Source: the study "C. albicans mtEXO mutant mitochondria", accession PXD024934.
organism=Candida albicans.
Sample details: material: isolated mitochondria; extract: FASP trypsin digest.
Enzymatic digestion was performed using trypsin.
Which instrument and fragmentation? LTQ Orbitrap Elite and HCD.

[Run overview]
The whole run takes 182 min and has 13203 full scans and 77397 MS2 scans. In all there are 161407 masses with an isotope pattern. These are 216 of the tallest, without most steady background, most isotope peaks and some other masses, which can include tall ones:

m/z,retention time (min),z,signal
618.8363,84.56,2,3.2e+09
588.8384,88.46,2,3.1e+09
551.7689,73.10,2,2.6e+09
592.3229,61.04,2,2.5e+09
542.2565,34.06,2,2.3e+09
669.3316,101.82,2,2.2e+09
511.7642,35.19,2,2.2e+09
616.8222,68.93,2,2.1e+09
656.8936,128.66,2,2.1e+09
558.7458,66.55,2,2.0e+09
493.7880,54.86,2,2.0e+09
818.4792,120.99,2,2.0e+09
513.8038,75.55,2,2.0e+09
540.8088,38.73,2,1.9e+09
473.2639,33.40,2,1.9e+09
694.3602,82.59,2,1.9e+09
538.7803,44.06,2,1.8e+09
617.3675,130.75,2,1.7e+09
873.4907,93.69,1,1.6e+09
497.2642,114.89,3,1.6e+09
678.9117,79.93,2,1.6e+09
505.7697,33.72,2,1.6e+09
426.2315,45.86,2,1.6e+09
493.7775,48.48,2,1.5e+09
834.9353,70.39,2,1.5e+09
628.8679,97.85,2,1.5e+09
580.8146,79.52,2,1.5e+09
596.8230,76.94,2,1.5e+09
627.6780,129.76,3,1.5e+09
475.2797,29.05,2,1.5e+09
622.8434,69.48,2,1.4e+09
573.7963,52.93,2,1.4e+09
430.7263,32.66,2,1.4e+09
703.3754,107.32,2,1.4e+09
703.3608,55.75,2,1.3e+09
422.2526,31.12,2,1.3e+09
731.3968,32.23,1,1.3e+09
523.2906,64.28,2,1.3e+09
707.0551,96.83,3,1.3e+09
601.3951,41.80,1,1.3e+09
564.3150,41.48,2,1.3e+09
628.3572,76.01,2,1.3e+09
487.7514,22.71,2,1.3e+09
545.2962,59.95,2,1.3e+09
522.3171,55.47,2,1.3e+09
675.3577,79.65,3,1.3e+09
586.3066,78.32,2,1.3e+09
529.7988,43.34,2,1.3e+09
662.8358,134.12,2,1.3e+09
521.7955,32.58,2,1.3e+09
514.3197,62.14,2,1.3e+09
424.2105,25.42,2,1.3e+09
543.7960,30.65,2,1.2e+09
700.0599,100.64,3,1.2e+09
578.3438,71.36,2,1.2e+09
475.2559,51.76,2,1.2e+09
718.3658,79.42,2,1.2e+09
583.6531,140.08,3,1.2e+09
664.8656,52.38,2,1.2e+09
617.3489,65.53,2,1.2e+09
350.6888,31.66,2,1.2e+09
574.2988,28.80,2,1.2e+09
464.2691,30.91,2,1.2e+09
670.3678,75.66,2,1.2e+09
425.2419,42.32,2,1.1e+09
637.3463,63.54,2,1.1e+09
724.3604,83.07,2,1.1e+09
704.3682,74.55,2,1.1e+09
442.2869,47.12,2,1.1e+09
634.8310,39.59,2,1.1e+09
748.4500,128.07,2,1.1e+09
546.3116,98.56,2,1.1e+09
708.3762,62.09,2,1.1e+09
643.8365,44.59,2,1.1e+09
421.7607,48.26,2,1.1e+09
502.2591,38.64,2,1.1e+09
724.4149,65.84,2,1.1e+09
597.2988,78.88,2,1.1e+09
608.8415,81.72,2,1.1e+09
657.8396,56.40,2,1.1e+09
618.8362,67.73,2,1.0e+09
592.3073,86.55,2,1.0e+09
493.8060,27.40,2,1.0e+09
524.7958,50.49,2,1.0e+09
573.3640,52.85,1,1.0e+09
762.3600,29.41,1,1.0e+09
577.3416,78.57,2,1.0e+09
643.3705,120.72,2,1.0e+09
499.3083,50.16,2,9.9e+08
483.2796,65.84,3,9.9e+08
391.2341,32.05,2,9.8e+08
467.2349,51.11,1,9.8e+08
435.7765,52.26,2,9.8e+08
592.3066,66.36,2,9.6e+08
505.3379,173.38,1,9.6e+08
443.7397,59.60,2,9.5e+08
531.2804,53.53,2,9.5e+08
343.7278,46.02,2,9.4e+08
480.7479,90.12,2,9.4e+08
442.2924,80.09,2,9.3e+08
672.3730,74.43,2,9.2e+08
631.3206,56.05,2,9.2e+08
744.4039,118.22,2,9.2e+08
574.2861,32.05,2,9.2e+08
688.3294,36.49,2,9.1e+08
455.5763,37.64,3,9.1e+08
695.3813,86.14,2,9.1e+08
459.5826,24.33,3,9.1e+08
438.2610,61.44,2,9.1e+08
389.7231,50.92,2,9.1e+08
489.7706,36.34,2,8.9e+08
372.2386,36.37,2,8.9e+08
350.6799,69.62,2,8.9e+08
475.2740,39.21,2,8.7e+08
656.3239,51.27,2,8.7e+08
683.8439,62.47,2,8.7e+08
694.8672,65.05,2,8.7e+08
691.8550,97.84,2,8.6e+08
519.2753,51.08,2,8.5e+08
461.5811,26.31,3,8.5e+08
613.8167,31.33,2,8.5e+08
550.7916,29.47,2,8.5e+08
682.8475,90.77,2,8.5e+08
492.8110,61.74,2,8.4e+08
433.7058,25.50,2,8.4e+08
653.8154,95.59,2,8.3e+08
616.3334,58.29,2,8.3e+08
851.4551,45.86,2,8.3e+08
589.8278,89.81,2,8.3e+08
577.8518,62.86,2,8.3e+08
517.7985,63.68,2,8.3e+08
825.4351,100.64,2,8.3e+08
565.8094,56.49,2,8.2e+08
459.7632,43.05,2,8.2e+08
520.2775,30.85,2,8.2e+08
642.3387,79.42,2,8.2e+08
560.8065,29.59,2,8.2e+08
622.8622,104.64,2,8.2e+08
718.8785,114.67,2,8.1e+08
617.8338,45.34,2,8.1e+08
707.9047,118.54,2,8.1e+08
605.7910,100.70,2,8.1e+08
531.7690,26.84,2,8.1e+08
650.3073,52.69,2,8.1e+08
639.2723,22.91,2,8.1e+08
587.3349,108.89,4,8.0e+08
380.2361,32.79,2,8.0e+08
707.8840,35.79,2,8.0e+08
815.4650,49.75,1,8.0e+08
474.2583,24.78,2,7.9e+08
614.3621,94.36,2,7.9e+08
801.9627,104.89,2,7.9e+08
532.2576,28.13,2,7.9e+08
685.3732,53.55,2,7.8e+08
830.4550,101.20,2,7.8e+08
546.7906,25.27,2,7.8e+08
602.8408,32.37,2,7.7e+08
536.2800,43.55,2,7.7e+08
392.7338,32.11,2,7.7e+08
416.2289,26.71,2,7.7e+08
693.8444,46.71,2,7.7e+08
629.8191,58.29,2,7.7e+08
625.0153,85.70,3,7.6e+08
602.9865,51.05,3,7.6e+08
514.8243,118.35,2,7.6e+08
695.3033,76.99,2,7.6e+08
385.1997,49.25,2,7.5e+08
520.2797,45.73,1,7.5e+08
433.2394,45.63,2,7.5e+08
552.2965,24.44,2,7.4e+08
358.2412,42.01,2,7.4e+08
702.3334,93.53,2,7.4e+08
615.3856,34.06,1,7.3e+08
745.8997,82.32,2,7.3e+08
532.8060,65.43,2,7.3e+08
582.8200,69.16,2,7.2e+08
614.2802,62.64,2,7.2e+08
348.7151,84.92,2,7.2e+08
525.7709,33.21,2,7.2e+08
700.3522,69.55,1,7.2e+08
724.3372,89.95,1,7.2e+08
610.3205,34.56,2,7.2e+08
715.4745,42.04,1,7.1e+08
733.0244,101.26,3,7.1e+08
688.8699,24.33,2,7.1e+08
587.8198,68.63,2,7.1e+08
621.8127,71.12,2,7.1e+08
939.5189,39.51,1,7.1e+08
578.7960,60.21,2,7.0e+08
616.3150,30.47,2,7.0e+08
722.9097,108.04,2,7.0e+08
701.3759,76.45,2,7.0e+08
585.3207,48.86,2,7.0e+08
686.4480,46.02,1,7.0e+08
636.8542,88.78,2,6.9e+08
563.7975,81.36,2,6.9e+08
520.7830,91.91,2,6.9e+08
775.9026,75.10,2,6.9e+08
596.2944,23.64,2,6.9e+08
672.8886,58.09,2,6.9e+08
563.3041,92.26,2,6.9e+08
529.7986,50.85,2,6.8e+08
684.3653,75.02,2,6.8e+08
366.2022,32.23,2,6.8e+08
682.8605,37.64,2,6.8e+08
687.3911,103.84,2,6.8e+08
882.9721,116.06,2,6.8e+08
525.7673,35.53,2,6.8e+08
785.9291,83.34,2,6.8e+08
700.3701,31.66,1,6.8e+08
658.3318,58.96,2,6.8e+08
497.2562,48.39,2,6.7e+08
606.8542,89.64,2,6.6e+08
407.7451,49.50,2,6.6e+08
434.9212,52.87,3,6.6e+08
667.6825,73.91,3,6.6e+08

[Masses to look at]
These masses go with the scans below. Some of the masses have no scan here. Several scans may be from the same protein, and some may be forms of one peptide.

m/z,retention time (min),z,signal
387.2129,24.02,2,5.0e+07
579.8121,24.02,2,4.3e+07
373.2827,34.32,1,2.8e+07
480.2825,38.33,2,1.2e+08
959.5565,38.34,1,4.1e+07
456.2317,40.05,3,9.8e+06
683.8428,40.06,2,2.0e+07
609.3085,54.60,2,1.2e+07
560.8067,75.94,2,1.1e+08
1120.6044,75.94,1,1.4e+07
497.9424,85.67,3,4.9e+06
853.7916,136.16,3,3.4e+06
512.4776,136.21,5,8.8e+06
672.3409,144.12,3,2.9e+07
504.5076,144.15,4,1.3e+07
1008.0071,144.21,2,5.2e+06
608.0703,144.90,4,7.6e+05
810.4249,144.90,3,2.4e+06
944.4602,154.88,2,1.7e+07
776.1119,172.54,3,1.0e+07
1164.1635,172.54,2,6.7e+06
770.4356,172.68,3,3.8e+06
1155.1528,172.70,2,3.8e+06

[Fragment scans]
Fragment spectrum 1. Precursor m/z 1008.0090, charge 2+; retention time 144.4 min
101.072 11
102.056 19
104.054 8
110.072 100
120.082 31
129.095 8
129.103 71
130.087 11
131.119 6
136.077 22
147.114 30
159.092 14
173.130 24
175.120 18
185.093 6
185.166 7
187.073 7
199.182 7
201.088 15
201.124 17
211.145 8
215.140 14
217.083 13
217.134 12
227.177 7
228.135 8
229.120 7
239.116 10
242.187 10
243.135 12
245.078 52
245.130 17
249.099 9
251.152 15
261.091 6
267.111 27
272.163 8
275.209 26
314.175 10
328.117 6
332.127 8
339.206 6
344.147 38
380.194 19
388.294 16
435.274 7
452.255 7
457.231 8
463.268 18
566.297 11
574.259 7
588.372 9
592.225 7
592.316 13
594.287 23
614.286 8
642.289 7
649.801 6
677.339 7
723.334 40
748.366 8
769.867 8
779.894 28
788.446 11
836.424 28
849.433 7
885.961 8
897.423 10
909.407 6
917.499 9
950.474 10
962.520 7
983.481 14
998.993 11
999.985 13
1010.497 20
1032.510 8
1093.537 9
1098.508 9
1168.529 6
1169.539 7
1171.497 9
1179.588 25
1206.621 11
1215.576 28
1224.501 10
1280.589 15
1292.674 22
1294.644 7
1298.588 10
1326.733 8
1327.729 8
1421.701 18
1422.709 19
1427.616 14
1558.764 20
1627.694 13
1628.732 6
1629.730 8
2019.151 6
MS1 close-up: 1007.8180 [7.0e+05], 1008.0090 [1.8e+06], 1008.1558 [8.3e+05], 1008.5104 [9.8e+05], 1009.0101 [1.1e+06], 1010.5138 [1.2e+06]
Candidate: DEVLHEIFDEAEAELKK
ID confidence: 99%
Ion assignments: 147.114 (y(1)), 275.209 (y(2)), 388.294 (y(3)), 588.372 (y(5)), 788.446 (y(7)), 917.499 (y(8)), 1032.510 (y(9)), 1179.588 (y(10)), 1292.674 (y(11)), 1421.701 (y(12)), 1558.764 (y(13)), 779.894 (y(13)^2), 885.961 (y(15)^2), 950.474 (y(16)^2), 245.078 (b(2)), 344.147 (b(3)), 457.231 (b(4)), 594.287 (b(5)), 723.334 (b(6)), 836.424 (b(7)), 983.481 (b(8)), 1098.508 (b(9)), 614.286 (b(10)^2), 1298.588 (b(11)), 649.801 (b(11)^2), 1427.616 (b(12)), 1627.694 (b(14)), 129.103 (y(1)-H2O), 130.087 (y(1)-NH3), 1280.589 (b(11)-H2O), 217.083 (a(2)), 566.297 (a(5)), 998.993 (precursor-H2O^2), 201.088 (int. EA), 201.124 (int. EV-CO), 215.140 (int. EI-CO), 229.120 (int. EV), 239.116 (int. HE-CO), 242.187 (int. LK), 243.135 (int. EI), 249.099 (int. HE-H2O), 251.152 (int. LH), 267.111 (int. HE), 380.194 (int. LHE), 102.056 (E immonium), 110.072 (H immonium), 120.082 (F immonium), 1422.709 (y(12) iso1)

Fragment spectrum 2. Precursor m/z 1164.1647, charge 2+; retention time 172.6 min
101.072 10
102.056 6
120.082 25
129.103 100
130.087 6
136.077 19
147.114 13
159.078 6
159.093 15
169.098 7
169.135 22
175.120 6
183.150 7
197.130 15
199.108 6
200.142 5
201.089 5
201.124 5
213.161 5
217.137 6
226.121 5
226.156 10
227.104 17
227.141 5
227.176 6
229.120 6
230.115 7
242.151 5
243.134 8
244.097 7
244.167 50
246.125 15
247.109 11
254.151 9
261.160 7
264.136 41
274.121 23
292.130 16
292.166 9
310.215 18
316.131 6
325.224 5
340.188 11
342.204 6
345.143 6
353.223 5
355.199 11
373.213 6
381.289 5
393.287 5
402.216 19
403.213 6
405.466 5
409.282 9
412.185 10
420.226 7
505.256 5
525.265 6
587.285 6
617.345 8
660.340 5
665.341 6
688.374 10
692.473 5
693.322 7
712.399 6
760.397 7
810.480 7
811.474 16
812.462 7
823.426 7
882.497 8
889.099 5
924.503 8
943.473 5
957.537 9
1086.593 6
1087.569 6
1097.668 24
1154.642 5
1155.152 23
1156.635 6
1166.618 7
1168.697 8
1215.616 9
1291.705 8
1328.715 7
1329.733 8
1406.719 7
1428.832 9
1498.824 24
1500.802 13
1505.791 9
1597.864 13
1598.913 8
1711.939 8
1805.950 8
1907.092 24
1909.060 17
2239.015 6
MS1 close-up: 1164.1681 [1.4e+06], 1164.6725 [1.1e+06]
Candidate: QYKPVLVGLIEEGVLALMEPK picked at isotope +1
ID confidence: 99%
Ion assignments: 147.114 (y(1)), 244.167 (y(2)), 373.213 (y(3)), 617.345 (y(5)), 688.374 (y(6)), 957.537 (y(9)), 1086.593 (y(10)), 1215.616 (y(11)), 1328.715 (y(12)), 1498.824 (y(14)), 1907.092 (y(18)), 292.130 (b(2)), 420.226 (b(3)), 129.103 (y(1)-H2O), 130.087 (y(1)-NH3), 226.156 (y(2)-H2O), 227.141 (y(2)-NH3), 355.199 (y(3)-H2O), 274.121 (b(2)-H2O), 402.216 (b(3)-H2O), 712.399 (b(6)-NH3), 810.480 (b(7)-H2O), 811.474 (b(7)-NH3), 101.072 (a(1)), 264.136 (a(2)), 1154.642 (precursor-H2O^2), 1155.152 (precursor-NH3^2), 310.215 (int. PVL), 325.224 (int. KPV), 409.282 (int. PVLV), 102.056 (E immonium), 136.077 (Y immonium)

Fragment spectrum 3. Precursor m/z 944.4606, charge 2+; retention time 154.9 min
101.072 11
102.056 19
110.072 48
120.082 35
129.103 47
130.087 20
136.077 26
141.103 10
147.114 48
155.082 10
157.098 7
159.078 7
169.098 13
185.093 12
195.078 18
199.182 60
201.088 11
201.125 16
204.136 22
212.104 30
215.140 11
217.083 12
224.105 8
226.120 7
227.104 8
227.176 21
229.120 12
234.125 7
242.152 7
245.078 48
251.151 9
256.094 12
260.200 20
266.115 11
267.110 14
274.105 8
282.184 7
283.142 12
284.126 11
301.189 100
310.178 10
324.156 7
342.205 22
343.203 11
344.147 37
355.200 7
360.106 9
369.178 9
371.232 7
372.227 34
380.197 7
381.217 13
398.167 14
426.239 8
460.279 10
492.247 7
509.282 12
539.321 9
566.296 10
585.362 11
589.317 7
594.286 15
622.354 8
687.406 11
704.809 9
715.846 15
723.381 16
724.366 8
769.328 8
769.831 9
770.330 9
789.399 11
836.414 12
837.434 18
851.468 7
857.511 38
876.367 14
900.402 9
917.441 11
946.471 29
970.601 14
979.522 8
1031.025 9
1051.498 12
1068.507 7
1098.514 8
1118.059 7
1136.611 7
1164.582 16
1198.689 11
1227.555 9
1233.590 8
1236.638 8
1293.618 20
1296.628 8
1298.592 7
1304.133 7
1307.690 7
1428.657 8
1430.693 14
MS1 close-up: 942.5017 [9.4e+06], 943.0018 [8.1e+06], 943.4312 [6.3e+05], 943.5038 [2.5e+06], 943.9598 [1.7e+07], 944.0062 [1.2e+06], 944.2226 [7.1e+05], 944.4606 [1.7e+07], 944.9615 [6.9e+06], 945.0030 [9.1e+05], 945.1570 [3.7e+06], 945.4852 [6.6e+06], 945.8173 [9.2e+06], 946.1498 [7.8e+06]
Candidate: DEVLHEIFDEAEAELK picked at isotope +1
ID confidence: 99%
Ion assignments: 147.114 (y(1)), 260.200 (y(2)), 460.279 (y(4)), 589.317 (y(5)), 789.399 (y(7)), 1051.498 (y(9)), 1164.582 (y(10)), 1293.618 (y(11)), 1430.693 (y(12)), 715.846 (y(12)^2), 245.078 (b(2)), 344.147 (b(3)), 594.286 (b(5)), 836.414 (b(7)), 492.247 (b(8)^2), 1098.514 (b(9)), 1227.555 (b(10)), 1298.592 (b(11)), 129.103 (y(1)-H2O), 130.087 (y(1)-NH3), 371.232 (y(3)-H2O), 217.083 (a(2)), 566.296 (a(5)), 342.205 (int. EVL), 380.197 (int. LHE), 102.056 (E immonium), 110.072 (H immonium), 120.082 (F immonium)

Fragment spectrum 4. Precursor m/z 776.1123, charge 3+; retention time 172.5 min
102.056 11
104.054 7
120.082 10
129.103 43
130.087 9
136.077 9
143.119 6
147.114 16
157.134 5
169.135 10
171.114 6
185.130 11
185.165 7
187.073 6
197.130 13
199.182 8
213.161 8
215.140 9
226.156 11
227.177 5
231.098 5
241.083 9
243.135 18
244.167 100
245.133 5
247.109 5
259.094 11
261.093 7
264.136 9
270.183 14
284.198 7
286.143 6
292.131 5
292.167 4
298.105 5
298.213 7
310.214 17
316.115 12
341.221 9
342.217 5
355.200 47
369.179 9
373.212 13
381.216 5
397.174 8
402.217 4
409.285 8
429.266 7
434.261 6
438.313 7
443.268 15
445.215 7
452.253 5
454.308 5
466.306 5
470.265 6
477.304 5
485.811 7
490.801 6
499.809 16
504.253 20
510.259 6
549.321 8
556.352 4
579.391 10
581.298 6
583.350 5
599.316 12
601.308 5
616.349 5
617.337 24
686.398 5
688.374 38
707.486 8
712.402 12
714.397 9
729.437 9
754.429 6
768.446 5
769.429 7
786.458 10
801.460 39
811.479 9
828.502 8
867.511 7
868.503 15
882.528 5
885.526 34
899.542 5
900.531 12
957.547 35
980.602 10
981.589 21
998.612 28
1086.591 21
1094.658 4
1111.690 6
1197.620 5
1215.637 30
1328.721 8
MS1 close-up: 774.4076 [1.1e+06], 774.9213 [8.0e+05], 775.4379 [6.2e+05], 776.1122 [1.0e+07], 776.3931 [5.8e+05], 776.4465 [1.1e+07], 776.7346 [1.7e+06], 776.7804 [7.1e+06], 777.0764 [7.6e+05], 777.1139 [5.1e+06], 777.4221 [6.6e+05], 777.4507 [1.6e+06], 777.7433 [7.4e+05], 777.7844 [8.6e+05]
Candidate: QYKPVLVGLIEEGVLALMEPK
ID confidence: 99%
Ion assignments: 147.114 (y(1)), 244.167 (y(2)), 373.212 (y(3)), 504.253 (y(4)), 617.337 (y(5)), 688.374 (y(6)), 801.460 (y(7)), 900.531 (y(8)), 957.547 (y(9)), 1086.591 (y(10)), 1215.637 (y(11)), 1328.721 (y(12)), 292.131 (b(2)), 616.349 (b(5)), 729.437 (b(6)), 828.502 (b(7)), 885.526 (b(8)), 443.268 (b(8)^2), 998.612 (b(9)), 499.809 (b(9)^2), 1111.690 (b(10)), 556.352 (b(10)^2), 129.103 (y(1)-H2O), 130.087 (y(1)-NH3), 226.156 (y(2)-H2O), 355.200 (y(3)-H2O), 1197.620 (y(11)-H2O), 402.217 (b(3)-H2O), 712.402 (b(6)-NH3), 811.479 (b(7)-NH3), 867.511 (b(8)-H2O), 868.503 (b(8)-NH3), 434.261 (b(8)-H2O^2), 980.602 (b(9)-H2O), 981.589 (b(9)-NH3), 490.801 (b(9)-H2O^2), 1094.658 (b(10)-NH3), 754.429 (b(14)-H2O^2), 264.136 (a(2)), 143.119 (int. GL-CO), 157.134 (int. LA-CO), 169.135 (int. PV-CO), 171.114 (int. GL), 185.130 (int. LA), 185.165 (int. VL-CO), 187.073 (int. EG), 197.130 (int. PV), 199.182 (int. LI-CO), 213.161 (int. VL), 215.140 (int. IE-CO), 227.177 (int. LI), 231.098 (int. EE-CO), 241.083 (int. EE-H2O), 243.135 (int. IE), 245.133 (int. LM), 259.094 (int. EE), 261.093 (int. ME), 270.183 (int. LVG), 284.198 (int. GLI), 286.143 (int. EGV), 292.167 (int. YK), 298.105 (int. EEG-H2O), 298.213 (int. LAL), 310.214 (int. PVL), 316.115 (int. EEG), 341.221 (int. GVLA), 409.285 (int. PVLV), 438.313 (int. KPVL), 445.215 (int. ALME), 466.306 (int. PVLVG), 579.391 (int. PVLVGL), 102.056 (E immonium), 104.054 (M immonium), 136.077 (Y immonium)

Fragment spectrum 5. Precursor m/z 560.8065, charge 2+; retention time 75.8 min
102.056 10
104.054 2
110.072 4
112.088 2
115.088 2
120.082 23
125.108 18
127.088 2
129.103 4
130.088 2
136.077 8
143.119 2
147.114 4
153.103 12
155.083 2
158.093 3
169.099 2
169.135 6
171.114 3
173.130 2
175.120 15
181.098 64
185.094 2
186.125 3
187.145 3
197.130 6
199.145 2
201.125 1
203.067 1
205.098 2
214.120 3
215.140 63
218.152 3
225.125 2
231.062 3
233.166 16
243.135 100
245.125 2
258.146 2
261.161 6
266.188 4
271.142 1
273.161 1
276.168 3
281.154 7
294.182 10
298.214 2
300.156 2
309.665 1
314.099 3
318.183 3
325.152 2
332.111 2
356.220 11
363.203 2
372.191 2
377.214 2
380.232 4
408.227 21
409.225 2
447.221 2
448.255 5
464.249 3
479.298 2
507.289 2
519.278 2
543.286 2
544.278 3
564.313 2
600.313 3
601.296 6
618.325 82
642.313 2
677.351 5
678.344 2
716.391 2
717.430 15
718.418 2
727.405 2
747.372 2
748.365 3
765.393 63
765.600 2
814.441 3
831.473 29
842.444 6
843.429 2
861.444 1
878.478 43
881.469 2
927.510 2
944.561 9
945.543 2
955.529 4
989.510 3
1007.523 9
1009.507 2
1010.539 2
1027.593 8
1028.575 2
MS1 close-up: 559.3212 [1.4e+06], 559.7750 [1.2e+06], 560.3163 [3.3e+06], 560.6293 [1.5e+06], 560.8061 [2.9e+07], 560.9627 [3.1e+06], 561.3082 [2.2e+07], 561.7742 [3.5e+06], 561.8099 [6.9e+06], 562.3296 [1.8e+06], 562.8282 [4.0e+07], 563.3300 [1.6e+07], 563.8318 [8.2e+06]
Candidate: LELFGPSTTR
ID confidence: 99%
Ion assignments: 175.120 (y(1)), 276.168 (y(2)), 377.214 (y(3)), 464.249 (y(4)), 281.154 (y(5)^2), 618.325 (y(6)), 309.665 (y(6)^2), 765.393 (y(7)), 878.478 (y(8)), 1007.523 (y(9)), 243.135 (b(2)), 356.220 (b(3)), 158.093 (y(1)-NH3), 447.221 (y(4)-NH3), 543.286 (y(5)-H2O), 544.278 (y(5)-NH3), 600.313 (y(6)-H2O), 601.296 (y(6)-NH3), 748.365 (y(7)-NH3), 861.444 (y(8)-NH3), 989.510 (y(9)-H2O), 225.125 (b(2)-H2O), 215.140 (a(2)), 127.088 (int. GP-CO), 155.083 (int. GP), 185.094 (int. PS), 205.098 (int. FG), 233.166 (int. LF-CO), 261.161 (int. LF), 318.183 (int. LFG), 102.056 (E immonium), 112.088 (R-NH3 immonium), 120.082 (F immonium)

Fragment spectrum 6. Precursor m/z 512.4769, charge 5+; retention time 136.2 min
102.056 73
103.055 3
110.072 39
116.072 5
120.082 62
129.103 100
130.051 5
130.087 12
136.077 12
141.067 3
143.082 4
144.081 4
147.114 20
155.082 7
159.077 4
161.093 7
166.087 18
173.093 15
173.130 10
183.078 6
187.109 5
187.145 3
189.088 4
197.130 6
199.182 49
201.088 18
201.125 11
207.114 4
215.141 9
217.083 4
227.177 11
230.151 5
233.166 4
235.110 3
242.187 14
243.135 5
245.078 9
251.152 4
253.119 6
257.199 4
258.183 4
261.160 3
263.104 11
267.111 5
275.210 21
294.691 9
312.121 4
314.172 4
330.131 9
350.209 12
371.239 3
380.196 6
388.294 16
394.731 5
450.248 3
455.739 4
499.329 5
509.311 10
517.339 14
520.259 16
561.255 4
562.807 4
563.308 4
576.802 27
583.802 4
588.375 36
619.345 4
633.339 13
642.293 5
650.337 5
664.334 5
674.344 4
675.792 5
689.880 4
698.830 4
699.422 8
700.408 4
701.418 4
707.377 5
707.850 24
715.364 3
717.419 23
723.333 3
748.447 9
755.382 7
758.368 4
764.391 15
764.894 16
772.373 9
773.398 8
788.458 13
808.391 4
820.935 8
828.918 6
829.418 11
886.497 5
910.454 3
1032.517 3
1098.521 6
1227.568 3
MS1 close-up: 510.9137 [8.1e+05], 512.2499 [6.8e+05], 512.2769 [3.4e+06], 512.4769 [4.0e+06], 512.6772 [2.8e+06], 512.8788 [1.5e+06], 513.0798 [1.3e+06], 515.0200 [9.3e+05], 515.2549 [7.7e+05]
Candidate: ILSTKDEVLHEIFDEAEAELKK picked at isotope +1
ID confidence: 99%
Ion assignments: 147.114 (y(1)), 275.210 (y(2)), 388.294 (y(3)), 517.339 (y(4)), 588.375 (y(5)), 294.691 (y(5)^2), 717.419 (y(6)), 788.458 (y(7)), 394.731 (y(7)^2), 1032.517 (y(9)), 227.177 (b(2)), 886.497 (b(8)), 633.339 (b(11)^2), 689.880 (b(12)^2), 820.935 (b(14)^2), 129.103 (y(1)-H2O), 130.087 (y(1)-NH3), 257.199 (y(2)-H2O), 258.183 (y(2)-NH3), 499.329 (y(4)-H2O), 350.209 (y(6)-H2O^2), 450.248 (y(8)-H2O^2), 199.182 (a(2)), 312.121 (int. EAE-H2O), 314.172 (int. AEL), 330.131 (int. EAE), 380.196 (int. LHE), 102.056 (E immonium), 110.072 (H immonium), 120.082 (F immonium)

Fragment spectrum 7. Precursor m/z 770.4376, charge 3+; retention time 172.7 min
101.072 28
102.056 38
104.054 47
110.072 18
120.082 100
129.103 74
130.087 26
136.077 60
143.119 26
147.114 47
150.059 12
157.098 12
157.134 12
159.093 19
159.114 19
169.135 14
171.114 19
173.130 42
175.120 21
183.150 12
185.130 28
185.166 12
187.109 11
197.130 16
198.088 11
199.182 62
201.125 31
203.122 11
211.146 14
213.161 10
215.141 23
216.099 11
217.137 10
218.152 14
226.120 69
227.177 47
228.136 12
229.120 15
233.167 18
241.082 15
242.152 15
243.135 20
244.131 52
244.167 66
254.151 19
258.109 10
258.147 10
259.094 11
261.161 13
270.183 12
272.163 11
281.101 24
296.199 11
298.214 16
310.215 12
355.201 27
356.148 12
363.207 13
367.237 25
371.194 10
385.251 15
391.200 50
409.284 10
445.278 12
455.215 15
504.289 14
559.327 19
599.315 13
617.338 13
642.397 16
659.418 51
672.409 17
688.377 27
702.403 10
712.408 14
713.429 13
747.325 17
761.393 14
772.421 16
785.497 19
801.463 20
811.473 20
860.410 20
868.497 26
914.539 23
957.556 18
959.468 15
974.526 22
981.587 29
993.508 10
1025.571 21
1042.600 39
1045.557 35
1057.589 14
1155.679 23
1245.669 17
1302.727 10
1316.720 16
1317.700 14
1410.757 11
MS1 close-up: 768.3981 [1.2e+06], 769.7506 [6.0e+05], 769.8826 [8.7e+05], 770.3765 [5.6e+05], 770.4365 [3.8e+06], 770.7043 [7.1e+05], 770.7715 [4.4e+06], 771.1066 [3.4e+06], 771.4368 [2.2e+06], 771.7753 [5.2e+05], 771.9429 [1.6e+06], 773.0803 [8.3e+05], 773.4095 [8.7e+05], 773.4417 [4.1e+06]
Against scan 4, the neutral mass is about 17.02 Da lighter. Recurring here: scan 4's y(1), y(2), y(5), y(6), y(7) and y(9). Shifted by that mass: that scan's b(5) to 599.315, b(6) to 712.408, b(7) to 811.473, b(8) to 868.497, b(9) to 981.587.
Candidate: [-17.0265]-QYKPVLVGLIEEGVLALMEPK
ID confidence: 99%
Ion assignments: 147.114 (y(1)), 244.167 (y(2)), 187.109 (y(3)^2), 617.338 (y(5)), 688.377 (y(6)), 801.463 (y(7)), 957.556 (y(9)), 599.315 (b(5)), 712.408 (b(6)), 811.473 (b(7)), 868.497 (b(8)), 981.587 (b(9)), 129.103 (y(1)-H2O), 130.087 (y(1)-NH3), 355.201 (y(3)-H2O), 270.183 (int. LVG), 298.214 (int. LAL), 310.215 (int. PVL), 409.284 (int. PVLV), 101.072 (Q immonium), 102.056 (E immonium), 104.054 (M immonium), 136.077 (Y immonium)

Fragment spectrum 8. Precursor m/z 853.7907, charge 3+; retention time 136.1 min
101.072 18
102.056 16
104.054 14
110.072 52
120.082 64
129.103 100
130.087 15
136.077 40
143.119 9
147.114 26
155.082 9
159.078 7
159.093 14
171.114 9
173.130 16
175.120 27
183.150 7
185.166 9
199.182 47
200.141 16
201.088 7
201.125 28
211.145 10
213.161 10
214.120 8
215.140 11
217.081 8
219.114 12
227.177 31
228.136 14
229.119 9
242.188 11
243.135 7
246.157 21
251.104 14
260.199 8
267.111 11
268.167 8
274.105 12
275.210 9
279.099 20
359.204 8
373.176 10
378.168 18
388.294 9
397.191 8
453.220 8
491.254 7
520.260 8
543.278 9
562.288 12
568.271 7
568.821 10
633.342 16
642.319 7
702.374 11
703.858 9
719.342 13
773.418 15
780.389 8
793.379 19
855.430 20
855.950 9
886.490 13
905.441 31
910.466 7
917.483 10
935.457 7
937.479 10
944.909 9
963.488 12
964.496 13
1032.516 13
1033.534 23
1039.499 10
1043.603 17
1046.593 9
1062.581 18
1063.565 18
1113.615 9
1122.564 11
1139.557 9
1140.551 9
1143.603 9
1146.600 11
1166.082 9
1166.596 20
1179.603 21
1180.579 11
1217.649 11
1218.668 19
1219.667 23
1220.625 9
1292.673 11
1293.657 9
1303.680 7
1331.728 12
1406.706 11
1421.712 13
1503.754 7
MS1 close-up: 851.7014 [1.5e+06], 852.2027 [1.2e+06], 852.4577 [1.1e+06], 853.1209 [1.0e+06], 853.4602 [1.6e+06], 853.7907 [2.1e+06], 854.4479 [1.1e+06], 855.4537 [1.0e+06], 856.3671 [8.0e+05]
Candidate: ILSTKDEVLHEIFDEAEAELKK picked at isotope +2
ID confidence: 99%
Ion assignments: 147.114 (y(1)), 275.210 (y(2)), 388.294 (y(3)), 359.204 (y(6)^2), 917.483 (y(8)), 1032.516 (y(9)), 1179.603 (y(10)), 1292.673 (y(11)), 1421.712 (y(12)), 1122.564 (y(19)^2), 1166.082 (y(20)^2), 227.177 (b(2)), 886.490 (b(8)), 568.821 (b(10)^2), 633.342 (b(11)^2), 129.103 (y(1)-H2O), 130.087 (y(1)-NH3), 199.182 (a(2)), 373.176 (int. KDE), 102.056 (E immonium), 110.072 (H immonium), 120.082 (F immonium)

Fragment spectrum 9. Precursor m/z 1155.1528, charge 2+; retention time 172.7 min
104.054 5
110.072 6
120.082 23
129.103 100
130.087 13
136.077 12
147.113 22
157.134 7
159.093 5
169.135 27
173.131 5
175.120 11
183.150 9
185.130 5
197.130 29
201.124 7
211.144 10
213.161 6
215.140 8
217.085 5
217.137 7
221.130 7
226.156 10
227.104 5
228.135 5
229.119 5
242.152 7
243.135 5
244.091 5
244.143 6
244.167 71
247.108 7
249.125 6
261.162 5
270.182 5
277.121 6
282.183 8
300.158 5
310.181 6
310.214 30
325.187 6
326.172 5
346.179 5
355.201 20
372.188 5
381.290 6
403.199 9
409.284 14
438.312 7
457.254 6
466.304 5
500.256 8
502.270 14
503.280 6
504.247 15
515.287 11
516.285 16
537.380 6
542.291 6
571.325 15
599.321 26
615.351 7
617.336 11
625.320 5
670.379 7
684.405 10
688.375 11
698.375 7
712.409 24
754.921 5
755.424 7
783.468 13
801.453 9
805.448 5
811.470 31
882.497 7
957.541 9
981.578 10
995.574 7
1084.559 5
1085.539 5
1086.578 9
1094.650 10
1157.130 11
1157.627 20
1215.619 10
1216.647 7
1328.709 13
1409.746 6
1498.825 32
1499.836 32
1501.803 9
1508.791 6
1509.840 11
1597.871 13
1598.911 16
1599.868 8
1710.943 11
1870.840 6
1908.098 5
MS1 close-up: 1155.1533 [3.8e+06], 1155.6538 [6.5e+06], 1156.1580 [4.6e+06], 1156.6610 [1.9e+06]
The same neutral mass as scan 7, in a different charge state and at about the same time. Recurring here: that scan's b(7), b(9), y(1), y(2), y(5), y(6), y(7) and y(9).
Candidate: [-17.0265]-QYKPVLVGLIEEGVLALMEPK
ID confidence: 99%
Ion assignments: 147.113 (y(1)), 244.167 (y(2)), 504.247 (y(4)), 617.336 (y(5)), 688.375 (y(6)), 801.453 (y(7)), 957.541 (y(9)), 1086.578 (y(10)), 1215.619 (y(11)), 1328.709 (y(12)), 1498.825 (y(14)), 1597.871 (y(15)), 1710.943 (y(16)), 403.199 (b(3)), 500.256 (b(4)), 599.321 (b(5)), 712.409 (b(6)), 811.470 (b(7)), 981.578 (b(9)), 1094.650 (b(10)), 1409.746 (b(13)), 754.921 (b(14)^2), 129.103 (y(1)-H2O), 130.087 (y(1)-NH3), 226.156 (y(2)-H2O), 355.201 (y(3)-H2O), 882.497 (y(8)-H2O), 247.108 (a(2)), 571.325 (a(5)), 684.405 (a(6)), 270.182 (int. LVG), 310.214 (int. PVL), 466.304 (int. PVLVG), 104.054 (M immonium), 136.077 (Y immonium), 755.424 (b(14)^2 iso1), 1499.836 (y(14) iso1)

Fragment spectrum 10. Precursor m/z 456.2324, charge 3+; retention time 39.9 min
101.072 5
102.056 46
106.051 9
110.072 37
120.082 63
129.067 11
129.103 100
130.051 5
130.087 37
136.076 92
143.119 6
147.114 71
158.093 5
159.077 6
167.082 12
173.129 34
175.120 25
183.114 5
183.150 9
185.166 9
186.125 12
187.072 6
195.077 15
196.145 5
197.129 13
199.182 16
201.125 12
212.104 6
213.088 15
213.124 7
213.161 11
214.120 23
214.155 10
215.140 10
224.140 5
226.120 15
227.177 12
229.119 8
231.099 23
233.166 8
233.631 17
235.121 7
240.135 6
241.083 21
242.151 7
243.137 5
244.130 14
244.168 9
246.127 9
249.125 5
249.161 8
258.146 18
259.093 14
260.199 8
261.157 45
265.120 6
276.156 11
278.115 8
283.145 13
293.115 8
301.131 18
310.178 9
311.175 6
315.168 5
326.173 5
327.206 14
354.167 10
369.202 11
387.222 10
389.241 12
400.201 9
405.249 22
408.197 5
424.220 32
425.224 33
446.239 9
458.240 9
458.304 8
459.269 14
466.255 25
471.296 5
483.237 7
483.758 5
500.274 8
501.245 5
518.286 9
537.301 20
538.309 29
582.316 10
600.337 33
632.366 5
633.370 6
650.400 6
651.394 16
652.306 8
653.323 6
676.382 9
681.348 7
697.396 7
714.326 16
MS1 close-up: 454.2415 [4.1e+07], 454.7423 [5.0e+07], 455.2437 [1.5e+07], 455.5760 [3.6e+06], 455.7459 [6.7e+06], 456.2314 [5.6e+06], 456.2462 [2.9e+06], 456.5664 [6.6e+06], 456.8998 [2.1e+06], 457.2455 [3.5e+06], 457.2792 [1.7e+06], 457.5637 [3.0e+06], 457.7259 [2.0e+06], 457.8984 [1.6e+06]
Candidate: LKADEEYEIEK
ID confidence: 99%
Ion assignments: 147.114 (y(1)), 276.156 (y(2)), 389.241 (y(3)), 518.286 (y(4)), 681.348 (y(5)), 129.103 (y(1)-H2O), 130.087 (y(1)-NH3), 258.146 (y(2)-H2O), 500.274 (y(4)-H2O), 102.056 (E immonium), 136.076 (Y immonium)
Looks chimeric with: YHVTVIDAPGHR, 3+, precursor 455.58. Ions: 175.120 (y(1)), 301.131 (b(2)), 369.202 (y(3)), 400.201 (b(3)), 466.255 (y(4)), 501.245 (b(4))

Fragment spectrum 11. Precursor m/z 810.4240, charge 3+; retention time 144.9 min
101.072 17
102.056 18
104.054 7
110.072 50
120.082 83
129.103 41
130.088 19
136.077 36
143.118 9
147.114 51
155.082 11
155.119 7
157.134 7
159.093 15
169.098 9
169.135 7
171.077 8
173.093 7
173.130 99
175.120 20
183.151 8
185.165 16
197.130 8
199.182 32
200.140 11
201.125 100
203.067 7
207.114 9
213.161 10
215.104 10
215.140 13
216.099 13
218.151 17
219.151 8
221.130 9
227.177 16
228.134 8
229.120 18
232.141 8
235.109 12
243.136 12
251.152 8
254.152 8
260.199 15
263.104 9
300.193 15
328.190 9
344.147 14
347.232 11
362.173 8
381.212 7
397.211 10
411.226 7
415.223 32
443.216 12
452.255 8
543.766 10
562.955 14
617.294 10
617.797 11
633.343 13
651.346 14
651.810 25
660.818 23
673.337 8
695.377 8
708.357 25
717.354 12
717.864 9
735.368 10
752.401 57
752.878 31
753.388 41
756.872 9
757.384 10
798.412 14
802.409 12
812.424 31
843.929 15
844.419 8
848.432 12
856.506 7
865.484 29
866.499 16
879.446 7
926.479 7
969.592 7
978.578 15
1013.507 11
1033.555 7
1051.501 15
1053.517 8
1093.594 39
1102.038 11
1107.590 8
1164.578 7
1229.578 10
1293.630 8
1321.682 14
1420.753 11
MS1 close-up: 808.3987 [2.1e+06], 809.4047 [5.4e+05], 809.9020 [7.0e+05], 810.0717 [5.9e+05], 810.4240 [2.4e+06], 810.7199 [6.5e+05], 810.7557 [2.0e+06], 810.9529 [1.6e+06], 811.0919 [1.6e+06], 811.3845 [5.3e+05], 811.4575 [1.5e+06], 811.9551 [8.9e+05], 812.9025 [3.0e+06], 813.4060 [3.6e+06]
Candidate: ILSTKDEVLHEIFDEAEAELK
ID confidence: 90%
Ion assignments: 147.114 (y(1)), 260.199 (y(2)), 1051.501 (y(9)), 1164.578 (y(10)), 1293.630 (y(11)), 1102.038 (y(19)^2), 227.177 (b(2)), 633.343 (b(11)^2), 129.103 (y(1)-H2O), 130.088 (y(1)-NH3), 812.424 (b(14)-NH3^2), 199.182 (a(2)), 344.147 (int. DEV), 443.216 (int. EAEL), 102.056 (E immonium), 110.072 (H immonium), 120.082 (F immonium)

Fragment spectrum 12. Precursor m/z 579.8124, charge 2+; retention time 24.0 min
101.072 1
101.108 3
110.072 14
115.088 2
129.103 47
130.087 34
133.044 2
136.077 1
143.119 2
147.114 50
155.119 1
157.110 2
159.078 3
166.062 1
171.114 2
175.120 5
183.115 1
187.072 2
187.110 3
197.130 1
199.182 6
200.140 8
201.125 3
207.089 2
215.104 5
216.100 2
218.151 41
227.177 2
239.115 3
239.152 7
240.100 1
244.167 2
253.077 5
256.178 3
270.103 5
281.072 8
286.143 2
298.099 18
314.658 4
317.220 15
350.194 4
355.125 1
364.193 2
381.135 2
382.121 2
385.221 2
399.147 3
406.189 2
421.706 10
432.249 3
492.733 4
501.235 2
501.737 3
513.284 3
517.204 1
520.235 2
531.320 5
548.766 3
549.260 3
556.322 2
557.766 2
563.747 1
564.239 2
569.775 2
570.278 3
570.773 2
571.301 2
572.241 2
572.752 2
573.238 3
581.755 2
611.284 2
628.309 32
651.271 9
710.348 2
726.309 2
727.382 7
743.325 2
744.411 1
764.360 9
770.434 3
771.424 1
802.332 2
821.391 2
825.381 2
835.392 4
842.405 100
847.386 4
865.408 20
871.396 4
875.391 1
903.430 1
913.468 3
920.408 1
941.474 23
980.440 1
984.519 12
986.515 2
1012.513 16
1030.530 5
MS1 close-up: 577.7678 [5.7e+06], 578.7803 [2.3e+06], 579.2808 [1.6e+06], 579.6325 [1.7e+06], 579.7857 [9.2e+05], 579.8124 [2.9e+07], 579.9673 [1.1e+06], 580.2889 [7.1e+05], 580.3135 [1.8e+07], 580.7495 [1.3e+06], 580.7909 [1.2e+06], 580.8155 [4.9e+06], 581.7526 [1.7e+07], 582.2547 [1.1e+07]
Candidate: VREQDVDVAK
ID confidence: 99%
Ion assignments: 147.114 (y(1)), 218.151 (y(2)), 317.220 (y(3)), 432.249 (y(4)), 531.320 (y(5)), 256.178 (b(2)), 385.221 (b(3)), 513.284 (b(4)), 628.309 (b(5)), 314.658 (b(5)^2), 727.382 (b(6)), 364.193 (b(6)^2), 842.405 (b(7)), 421.706 (b(7)^2), 941.474 (b(8)), 1012.513 (b(9)), 129.103 (y(1)-H2O), 130.087 (y(1)-NH3), 200.140 (y(2)-H2O), 201.125 (y(2)-NH3), 239.152 (b(2)-NH3), 611.284 (b(5)-NH3), 710.348 (b(6)-NH3), 825.381 (b(7)-NH3), 984.519 (a(9)), 571.301 (precursor-NH3^2), 143.119 (int. VA-CO), 171.114 (int. VA), 187.110 (int. DV-CO), 215.104 (int. DV), 286.143 (int. DVA), 101.072 (Q immonium), 101.108 (K immonium)

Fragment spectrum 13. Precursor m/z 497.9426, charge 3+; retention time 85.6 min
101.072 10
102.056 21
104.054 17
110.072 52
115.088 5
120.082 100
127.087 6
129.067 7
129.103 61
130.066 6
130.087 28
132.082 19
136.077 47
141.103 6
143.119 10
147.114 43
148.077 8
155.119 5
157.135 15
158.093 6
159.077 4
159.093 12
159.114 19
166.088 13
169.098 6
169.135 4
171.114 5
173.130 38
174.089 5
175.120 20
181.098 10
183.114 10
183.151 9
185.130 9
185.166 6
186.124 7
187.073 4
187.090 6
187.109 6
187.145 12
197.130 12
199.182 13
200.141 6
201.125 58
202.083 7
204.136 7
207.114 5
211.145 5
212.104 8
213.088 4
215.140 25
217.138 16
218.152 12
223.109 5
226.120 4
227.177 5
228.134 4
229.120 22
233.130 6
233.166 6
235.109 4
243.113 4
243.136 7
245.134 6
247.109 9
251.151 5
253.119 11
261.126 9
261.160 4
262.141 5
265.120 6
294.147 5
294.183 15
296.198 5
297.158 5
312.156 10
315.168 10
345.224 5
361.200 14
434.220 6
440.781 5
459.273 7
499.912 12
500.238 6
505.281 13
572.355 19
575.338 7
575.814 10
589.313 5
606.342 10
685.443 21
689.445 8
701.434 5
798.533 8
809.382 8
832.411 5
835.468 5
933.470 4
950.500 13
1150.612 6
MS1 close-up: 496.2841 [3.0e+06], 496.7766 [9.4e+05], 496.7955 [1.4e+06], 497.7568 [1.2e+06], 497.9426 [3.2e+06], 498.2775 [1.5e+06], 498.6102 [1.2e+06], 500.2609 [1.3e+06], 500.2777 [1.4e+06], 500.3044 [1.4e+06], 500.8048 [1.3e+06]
Candidate: VEISIDDKNFLAK
ID confidence: 99%
Ion assignments: 147.114 (y(1)), 218.152 (y(2)), 835.468 (y(7)), 950.500 (y(8)), 1150.612 (y(10)), 575.814 (y(10)^2), 229.120 (b(2)), 129.103 (y(1)-H2O), 130.087 (y(1)-NH3), 200.141 (y(2)-H2O), 933.470 (y(8)-NH3), 201.125 (a(2)), 102.056 (E immonium), 120.082 (F immonium)

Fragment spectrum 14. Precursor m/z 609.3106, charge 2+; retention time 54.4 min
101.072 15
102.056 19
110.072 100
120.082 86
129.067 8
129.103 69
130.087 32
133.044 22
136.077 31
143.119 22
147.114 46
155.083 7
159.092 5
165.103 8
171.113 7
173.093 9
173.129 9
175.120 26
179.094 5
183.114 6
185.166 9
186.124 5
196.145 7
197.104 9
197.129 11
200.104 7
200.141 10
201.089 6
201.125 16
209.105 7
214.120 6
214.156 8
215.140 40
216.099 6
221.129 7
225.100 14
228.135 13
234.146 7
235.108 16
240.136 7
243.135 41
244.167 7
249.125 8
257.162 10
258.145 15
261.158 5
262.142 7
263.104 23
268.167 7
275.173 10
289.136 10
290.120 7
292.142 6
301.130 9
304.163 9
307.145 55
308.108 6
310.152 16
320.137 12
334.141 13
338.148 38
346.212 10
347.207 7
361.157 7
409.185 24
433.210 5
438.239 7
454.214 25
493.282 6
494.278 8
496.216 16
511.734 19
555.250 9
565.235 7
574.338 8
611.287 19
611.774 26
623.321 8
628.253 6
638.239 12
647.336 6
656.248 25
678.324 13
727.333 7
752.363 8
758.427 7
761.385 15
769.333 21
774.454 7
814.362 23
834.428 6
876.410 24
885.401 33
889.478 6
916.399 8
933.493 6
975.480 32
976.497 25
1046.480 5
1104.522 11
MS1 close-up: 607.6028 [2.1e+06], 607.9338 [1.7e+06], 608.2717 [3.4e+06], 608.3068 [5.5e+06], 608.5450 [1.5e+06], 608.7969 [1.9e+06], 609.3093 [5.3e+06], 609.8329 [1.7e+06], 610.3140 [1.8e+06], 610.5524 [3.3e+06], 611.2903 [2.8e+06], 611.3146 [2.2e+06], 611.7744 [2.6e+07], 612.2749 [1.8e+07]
Candidate: IEVDNTLEER
ID confidence: 90%
Ion assignments: 175.120 (y(1)), 304.163 (y(2)), 433.210 (y(3)), 647.336 (y(5)), 761.385 (y(6)), 876.410 (y(7)), 975.480 (y(8)), 1104.522 (y(9)), 243.135 (b(2)), 215.140 (a(2)), 102.056 (E immonium)

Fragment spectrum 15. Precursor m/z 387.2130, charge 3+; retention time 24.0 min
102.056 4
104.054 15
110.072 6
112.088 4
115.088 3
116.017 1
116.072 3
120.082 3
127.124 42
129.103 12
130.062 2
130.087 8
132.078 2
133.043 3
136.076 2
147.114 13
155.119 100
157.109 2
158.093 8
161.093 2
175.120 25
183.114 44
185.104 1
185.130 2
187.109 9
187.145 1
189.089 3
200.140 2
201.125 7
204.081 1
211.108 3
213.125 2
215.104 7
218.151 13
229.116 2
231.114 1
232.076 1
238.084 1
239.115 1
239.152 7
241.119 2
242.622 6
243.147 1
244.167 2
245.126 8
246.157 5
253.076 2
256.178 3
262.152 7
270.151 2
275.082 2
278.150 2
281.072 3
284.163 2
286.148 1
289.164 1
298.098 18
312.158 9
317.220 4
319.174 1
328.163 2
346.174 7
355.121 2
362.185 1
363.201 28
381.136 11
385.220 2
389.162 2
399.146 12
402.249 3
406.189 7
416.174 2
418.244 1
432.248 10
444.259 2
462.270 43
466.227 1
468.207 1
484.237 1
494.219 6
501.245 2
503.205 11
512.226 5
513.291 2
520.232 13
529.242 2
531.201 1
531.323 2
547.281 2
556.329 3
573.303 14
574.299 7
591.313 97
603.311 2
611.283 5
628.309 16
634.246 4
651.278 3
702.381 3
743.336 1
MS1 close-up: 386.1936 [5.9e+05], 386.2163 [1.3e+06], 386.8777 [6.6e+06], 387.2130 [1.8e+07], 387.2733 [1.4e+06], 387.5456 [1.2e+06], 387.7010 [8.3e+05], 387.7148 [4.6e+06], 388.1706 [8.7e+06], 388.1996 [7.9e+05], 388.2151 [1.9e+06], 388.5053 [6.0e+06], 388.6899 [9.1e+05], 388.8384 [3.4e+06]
Candidate: VREQDVDVAK picked at isotope +1
ID confidence: 90%
Ion assignments: 147.114 (y(1)), 218.151 (y(2)), 317.220 (y(3)), 432.248 (y(4)), 531.323 (y(5)), 256.178 (b(2)), 385.220 (b(3)), 628.309 (b(5)), 129.103 (y(1)-H2O), 130.087 (y(1)-NH3), 200.140 (y(2)-H2O), 201.125 (y(2)-NH3), 239.152 (b(2)-NH3), 120.082 (b(2)-NH3^2), 611.283 (b(5)-NH3), 102.056 (E immonium), 112.088 (R-NH3 immonium)

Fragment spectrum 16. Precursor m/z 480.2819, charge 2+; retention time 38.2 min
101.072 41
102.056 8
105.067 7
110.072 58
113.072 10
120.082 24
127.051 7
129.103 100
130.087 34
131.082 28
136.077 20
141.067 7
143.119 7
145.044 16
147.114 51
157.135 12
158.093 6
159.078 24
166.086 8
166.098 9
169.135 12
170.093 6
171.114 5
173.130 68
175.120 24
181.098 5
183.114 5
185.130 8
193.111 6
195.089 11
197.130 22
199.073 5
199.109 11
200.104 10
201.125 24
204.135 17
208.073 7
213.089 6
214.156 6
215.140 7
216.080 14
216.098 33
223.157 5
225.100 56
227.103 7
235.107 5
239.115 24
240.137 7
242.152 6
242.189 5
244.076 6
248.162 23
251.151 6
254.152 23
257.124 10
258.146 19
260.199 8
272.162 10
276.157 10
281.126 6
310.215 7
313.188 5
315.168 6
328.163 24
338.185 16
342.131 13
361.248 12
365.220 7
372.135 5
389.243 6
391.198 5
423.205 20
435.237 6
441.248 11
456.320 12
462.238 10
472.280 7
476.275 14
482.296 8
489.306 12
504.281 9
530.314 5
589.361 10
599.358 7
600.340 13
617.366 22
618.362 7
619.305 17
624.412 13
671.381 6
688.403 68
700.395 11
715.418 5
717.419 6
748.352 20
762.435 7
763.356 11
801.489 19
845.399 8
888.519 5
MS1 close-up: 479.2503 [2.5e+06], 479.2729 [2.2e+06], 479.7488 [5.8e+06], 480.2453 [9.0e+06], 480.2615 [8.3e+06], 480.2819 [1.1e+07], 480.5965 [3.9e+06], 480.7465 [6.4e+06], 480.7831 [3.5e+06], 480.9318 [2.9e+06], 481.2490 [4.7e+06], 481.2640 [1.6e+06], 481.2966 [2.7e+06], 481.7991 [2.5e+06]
Candidate: ASLAQQITK
ID confidence: 99%
Ion assignments: 147.114 (y(1)), 248.162 (y(2)), 361.248 (y(3)), 489.306 (y(4)), 617.366 (y(5)), 688.403 (y(6)), 801.489 (y(7)), 888.519 (y(8)), 159.078 (b(2)), 272.162 (b(3)), 129.103 (y(1)-H2O), 130.087 (y(1)-NH3), 472.280 (y(4)-NH3), 599.358 (y(5)-H2O), 600.340 (y(5)-NH3), 671.381 (y(6)-NH3), 141.067 (b(2)-H2O), 254.152 (b(3)-H2O), 131.082 (a(2)), 313.188 (int. LAQ), 328.163 (int. AQQ), 441.248 (int. LAQQ), 101.072 (Q immonium)

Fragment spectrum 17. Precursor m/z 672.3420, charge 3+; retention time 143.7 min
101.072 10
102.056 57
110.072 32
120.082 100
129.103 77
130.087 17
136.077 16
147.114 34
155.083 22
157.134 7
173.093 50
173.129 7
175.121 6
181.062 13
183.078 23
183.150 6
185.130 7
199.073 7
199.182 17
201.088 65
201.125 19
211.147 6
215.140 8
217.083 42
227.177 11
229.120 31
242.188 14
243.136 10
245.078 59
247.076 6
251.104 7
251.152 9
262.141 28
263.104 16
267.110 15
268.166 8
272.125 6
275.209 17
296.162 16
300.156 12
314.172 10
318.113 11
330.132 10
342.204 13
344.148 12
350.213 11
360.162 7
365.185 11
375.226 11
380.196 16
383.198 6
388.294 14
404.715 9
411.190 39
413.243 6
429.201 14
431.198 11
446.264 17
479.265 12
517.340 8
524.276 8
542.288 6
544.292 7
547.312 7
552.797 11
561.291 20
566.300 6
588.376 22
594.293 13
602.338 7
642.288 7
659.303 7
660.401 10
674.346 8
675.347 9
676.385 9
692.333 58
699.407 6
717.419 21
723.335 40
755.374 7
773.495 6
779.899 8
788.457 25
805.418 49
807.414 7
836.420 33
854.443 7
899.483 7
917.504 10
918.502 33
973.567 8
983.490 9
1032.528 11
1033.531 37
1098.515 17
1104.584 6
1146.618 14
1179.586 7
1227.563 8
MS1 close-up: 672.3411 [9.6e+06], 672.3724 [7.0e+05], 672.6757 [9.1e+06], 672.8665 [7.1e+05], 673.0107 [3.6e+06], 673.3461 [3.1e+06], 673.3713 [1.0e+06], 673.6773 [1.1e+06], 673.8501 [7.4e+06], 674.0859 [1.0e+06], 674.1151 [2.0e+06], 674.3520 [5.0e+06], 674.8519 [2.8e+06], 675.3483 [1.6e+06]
Same neutral mass as scan 1, at another charge. The peaks in common include scan 1's y(1), y(2), y(3), y(5), y(7), y(8), y(9) and y(13)^2.
Candidate: DEVLHEIFDEAEAELKK
ID confidence: 99%
Ion assignments: 147.114 (y(1)), 275.209 (y(2)), 388.294 (y(3)), 517.340 (y(4)), 588.376 (y(5)), 717.419 (y(6)), 788.457 (y(7)), 917.504 (y(8)), 1032.528 (y(9)), 779.899 (y(13)^2), 245.078 (b(2)), 344.148 (b(3)), 594.293 (b(5)), 723.335 (b(6)), 836.420 (b(7)), 983.490 (b(8)), 1098.515 (b(9)), 1227.563 (b(10)), 129.103 (y(1)-H2O), 130.087 (y(1)-NH3), 699.407 (y(6)-H2O), 899.483 (y(8)-H2O), 217.083 (a(2)), 566.300 (a(5)), 272.125 (int. AEA), 296.162 (int. AEL-H2O), 314.172 (int. AEL), 330.132 (int. EAE), 342.204 (int. EVL), 380.196 (int. LHE), 479.265 (int. EVLH), 102.056 (E immonium), 110.072 (H immonium), 120.082 (F immonium)

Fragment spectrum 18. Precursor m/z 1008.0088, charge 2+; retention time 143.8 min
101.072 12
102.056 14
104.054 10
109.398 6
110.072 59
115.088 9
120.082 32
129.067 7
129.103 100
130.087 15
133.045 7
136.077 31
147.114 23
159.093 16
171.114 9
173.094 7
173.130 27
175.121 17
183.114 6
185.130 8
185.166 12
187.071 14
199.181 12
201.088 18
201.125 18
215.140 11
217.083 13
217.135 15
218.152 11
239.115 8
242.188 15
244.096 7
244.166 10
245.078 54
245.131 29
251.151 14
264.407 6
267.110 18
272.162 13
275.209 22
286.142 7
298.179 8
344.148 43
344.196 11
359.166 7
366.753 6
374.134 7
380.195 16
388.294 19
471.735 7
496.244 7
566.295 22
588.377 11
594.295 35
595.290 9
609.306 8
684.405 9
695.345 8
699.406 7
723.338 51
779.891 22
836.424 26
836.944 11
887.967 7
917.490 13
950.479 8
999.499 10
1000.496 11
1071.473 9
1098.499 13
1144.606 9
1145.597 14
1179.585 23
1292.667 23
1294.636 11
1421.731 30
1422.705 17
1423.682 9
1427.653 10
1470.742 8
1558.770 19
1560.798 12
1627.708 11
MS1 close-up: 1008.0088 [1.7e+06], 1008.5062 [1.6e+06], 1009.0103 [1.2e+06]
Same precursor as scan 1. The peaks in common include that scan's y(5), y(8), y(10), y(11), y(12), y(13), y(13)^2 and y(16)^2.
Candidate: DEVLHEIFDEAEAELKK
ID confidence: 99%
Ion assignments: 147.114 (y(1)), 275.209 (y(2)), 388.294 (y(3)), 588.377 (y(5)), 917.490 (y(8)), 1179.585 (y(10)), 1292.667 (y(11)), 1421.731 (y(12)), 1558.770 (y(13)), 779.891 (y(13)^2), 950.479 (y(16)^2), 245.078 (b(2)), 344.148 (b(3)), 594.295 (b(5)), 723.338 (b(6)), 836.424 (b(7)), 1098.499 (b(9)), 1427.653 (b(12)), 1627.708 (b(14)), 129.103 (y(1)-H2O), 130.087 (y(1)-NH3), 699.406 (y(6)-H2O), 217.083 (a(2)), 566.295 (a(5)), 999.499 (precursor-NH3^2), 173.094 (int. EA-CO), 201.088 (int. EA), 239.115 (int. HE-CO), 242.188 (int. LK), 251.151 (int. LH), 267.110 (int. HE), 380.195 (int. LHE), 102.056 (E immonium), 110.072 (H immonium), 120.082 (F immonium)

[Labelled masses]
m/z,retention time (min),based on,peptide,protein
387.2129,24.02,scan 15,VREQDVDVAK picked at isotope +1,VMA4
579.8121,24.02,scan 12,VREQDVDVAK,VMA4
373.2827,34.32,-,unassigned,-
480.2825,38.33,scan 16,ASLAQQITK,VMA4
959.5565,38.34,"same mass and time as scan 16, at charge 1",ASLAQQITK,VMA4
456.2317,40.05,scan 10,LKADEEYEIEK,VMA4
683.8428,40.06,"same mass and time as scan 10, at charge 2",LKADEEYEIEK,VMA4
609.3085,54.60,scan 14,IEVDNTLEER,VMA4
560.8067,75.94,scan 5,LELFGPSTTR,VMA4
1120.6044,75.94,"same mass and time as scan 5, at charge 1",LELFGPSTTR,VMA4
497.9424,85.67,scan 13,VEISIDDKNFLAK,VMA4
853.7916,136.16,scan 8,ILSTKDEVLHEIFDEAEAELKK picked at isotope +2,VMA4
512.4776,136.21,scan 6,ILSTKDEVLHEIFDEAEAELKK picked at isotope +1,VMA4
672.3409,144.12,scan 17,DEVLHEIFDEAEAELKK,VMA4
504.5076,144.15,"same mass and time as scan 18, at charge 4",DEVLHEIFDEAEAELKK,VMA4
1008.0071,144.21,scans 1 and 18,DEVLHEIFDEAEAELKK,VMA4
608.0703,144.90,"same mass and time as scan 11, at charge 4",ILSTKDEVLHEIFDEAEAELK,VMA4
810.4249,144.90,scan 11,ILSTKDEVLHEIFDEAEAELK,VMA4
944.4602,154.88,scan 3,DEVLHEIFDEAEAELK picked at isotope +1,VMA4
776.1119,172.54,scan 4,QYKPVLVGLIEEGVLALMEPK,VMA4
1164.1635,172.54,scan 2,QYKPVLVGLIEEGVLALMEPK picked at isotope +1,VMA4
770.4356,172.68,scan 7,[-17.0265]-QYKPVLVGLIEEGVLALMEPK,VMA4
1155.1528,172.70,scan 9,[-17.0265]-QYKPVLVGLIEEGVLALMEPK,VMA4

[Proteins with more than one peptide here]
- Scans 1, 2, 3, 4, 5, 6, 7, 8, 9, 10, 11, 12, 13, 14, 15, 16, 17 and 18: 11 peptides of V-type proton ATPase subunit E (VMA4, O94072). These scans cover residues 32-42, 64-72, 83-104, 111-131, 136-145, 163-175, 190-199 and 213-222 of its 226 residues.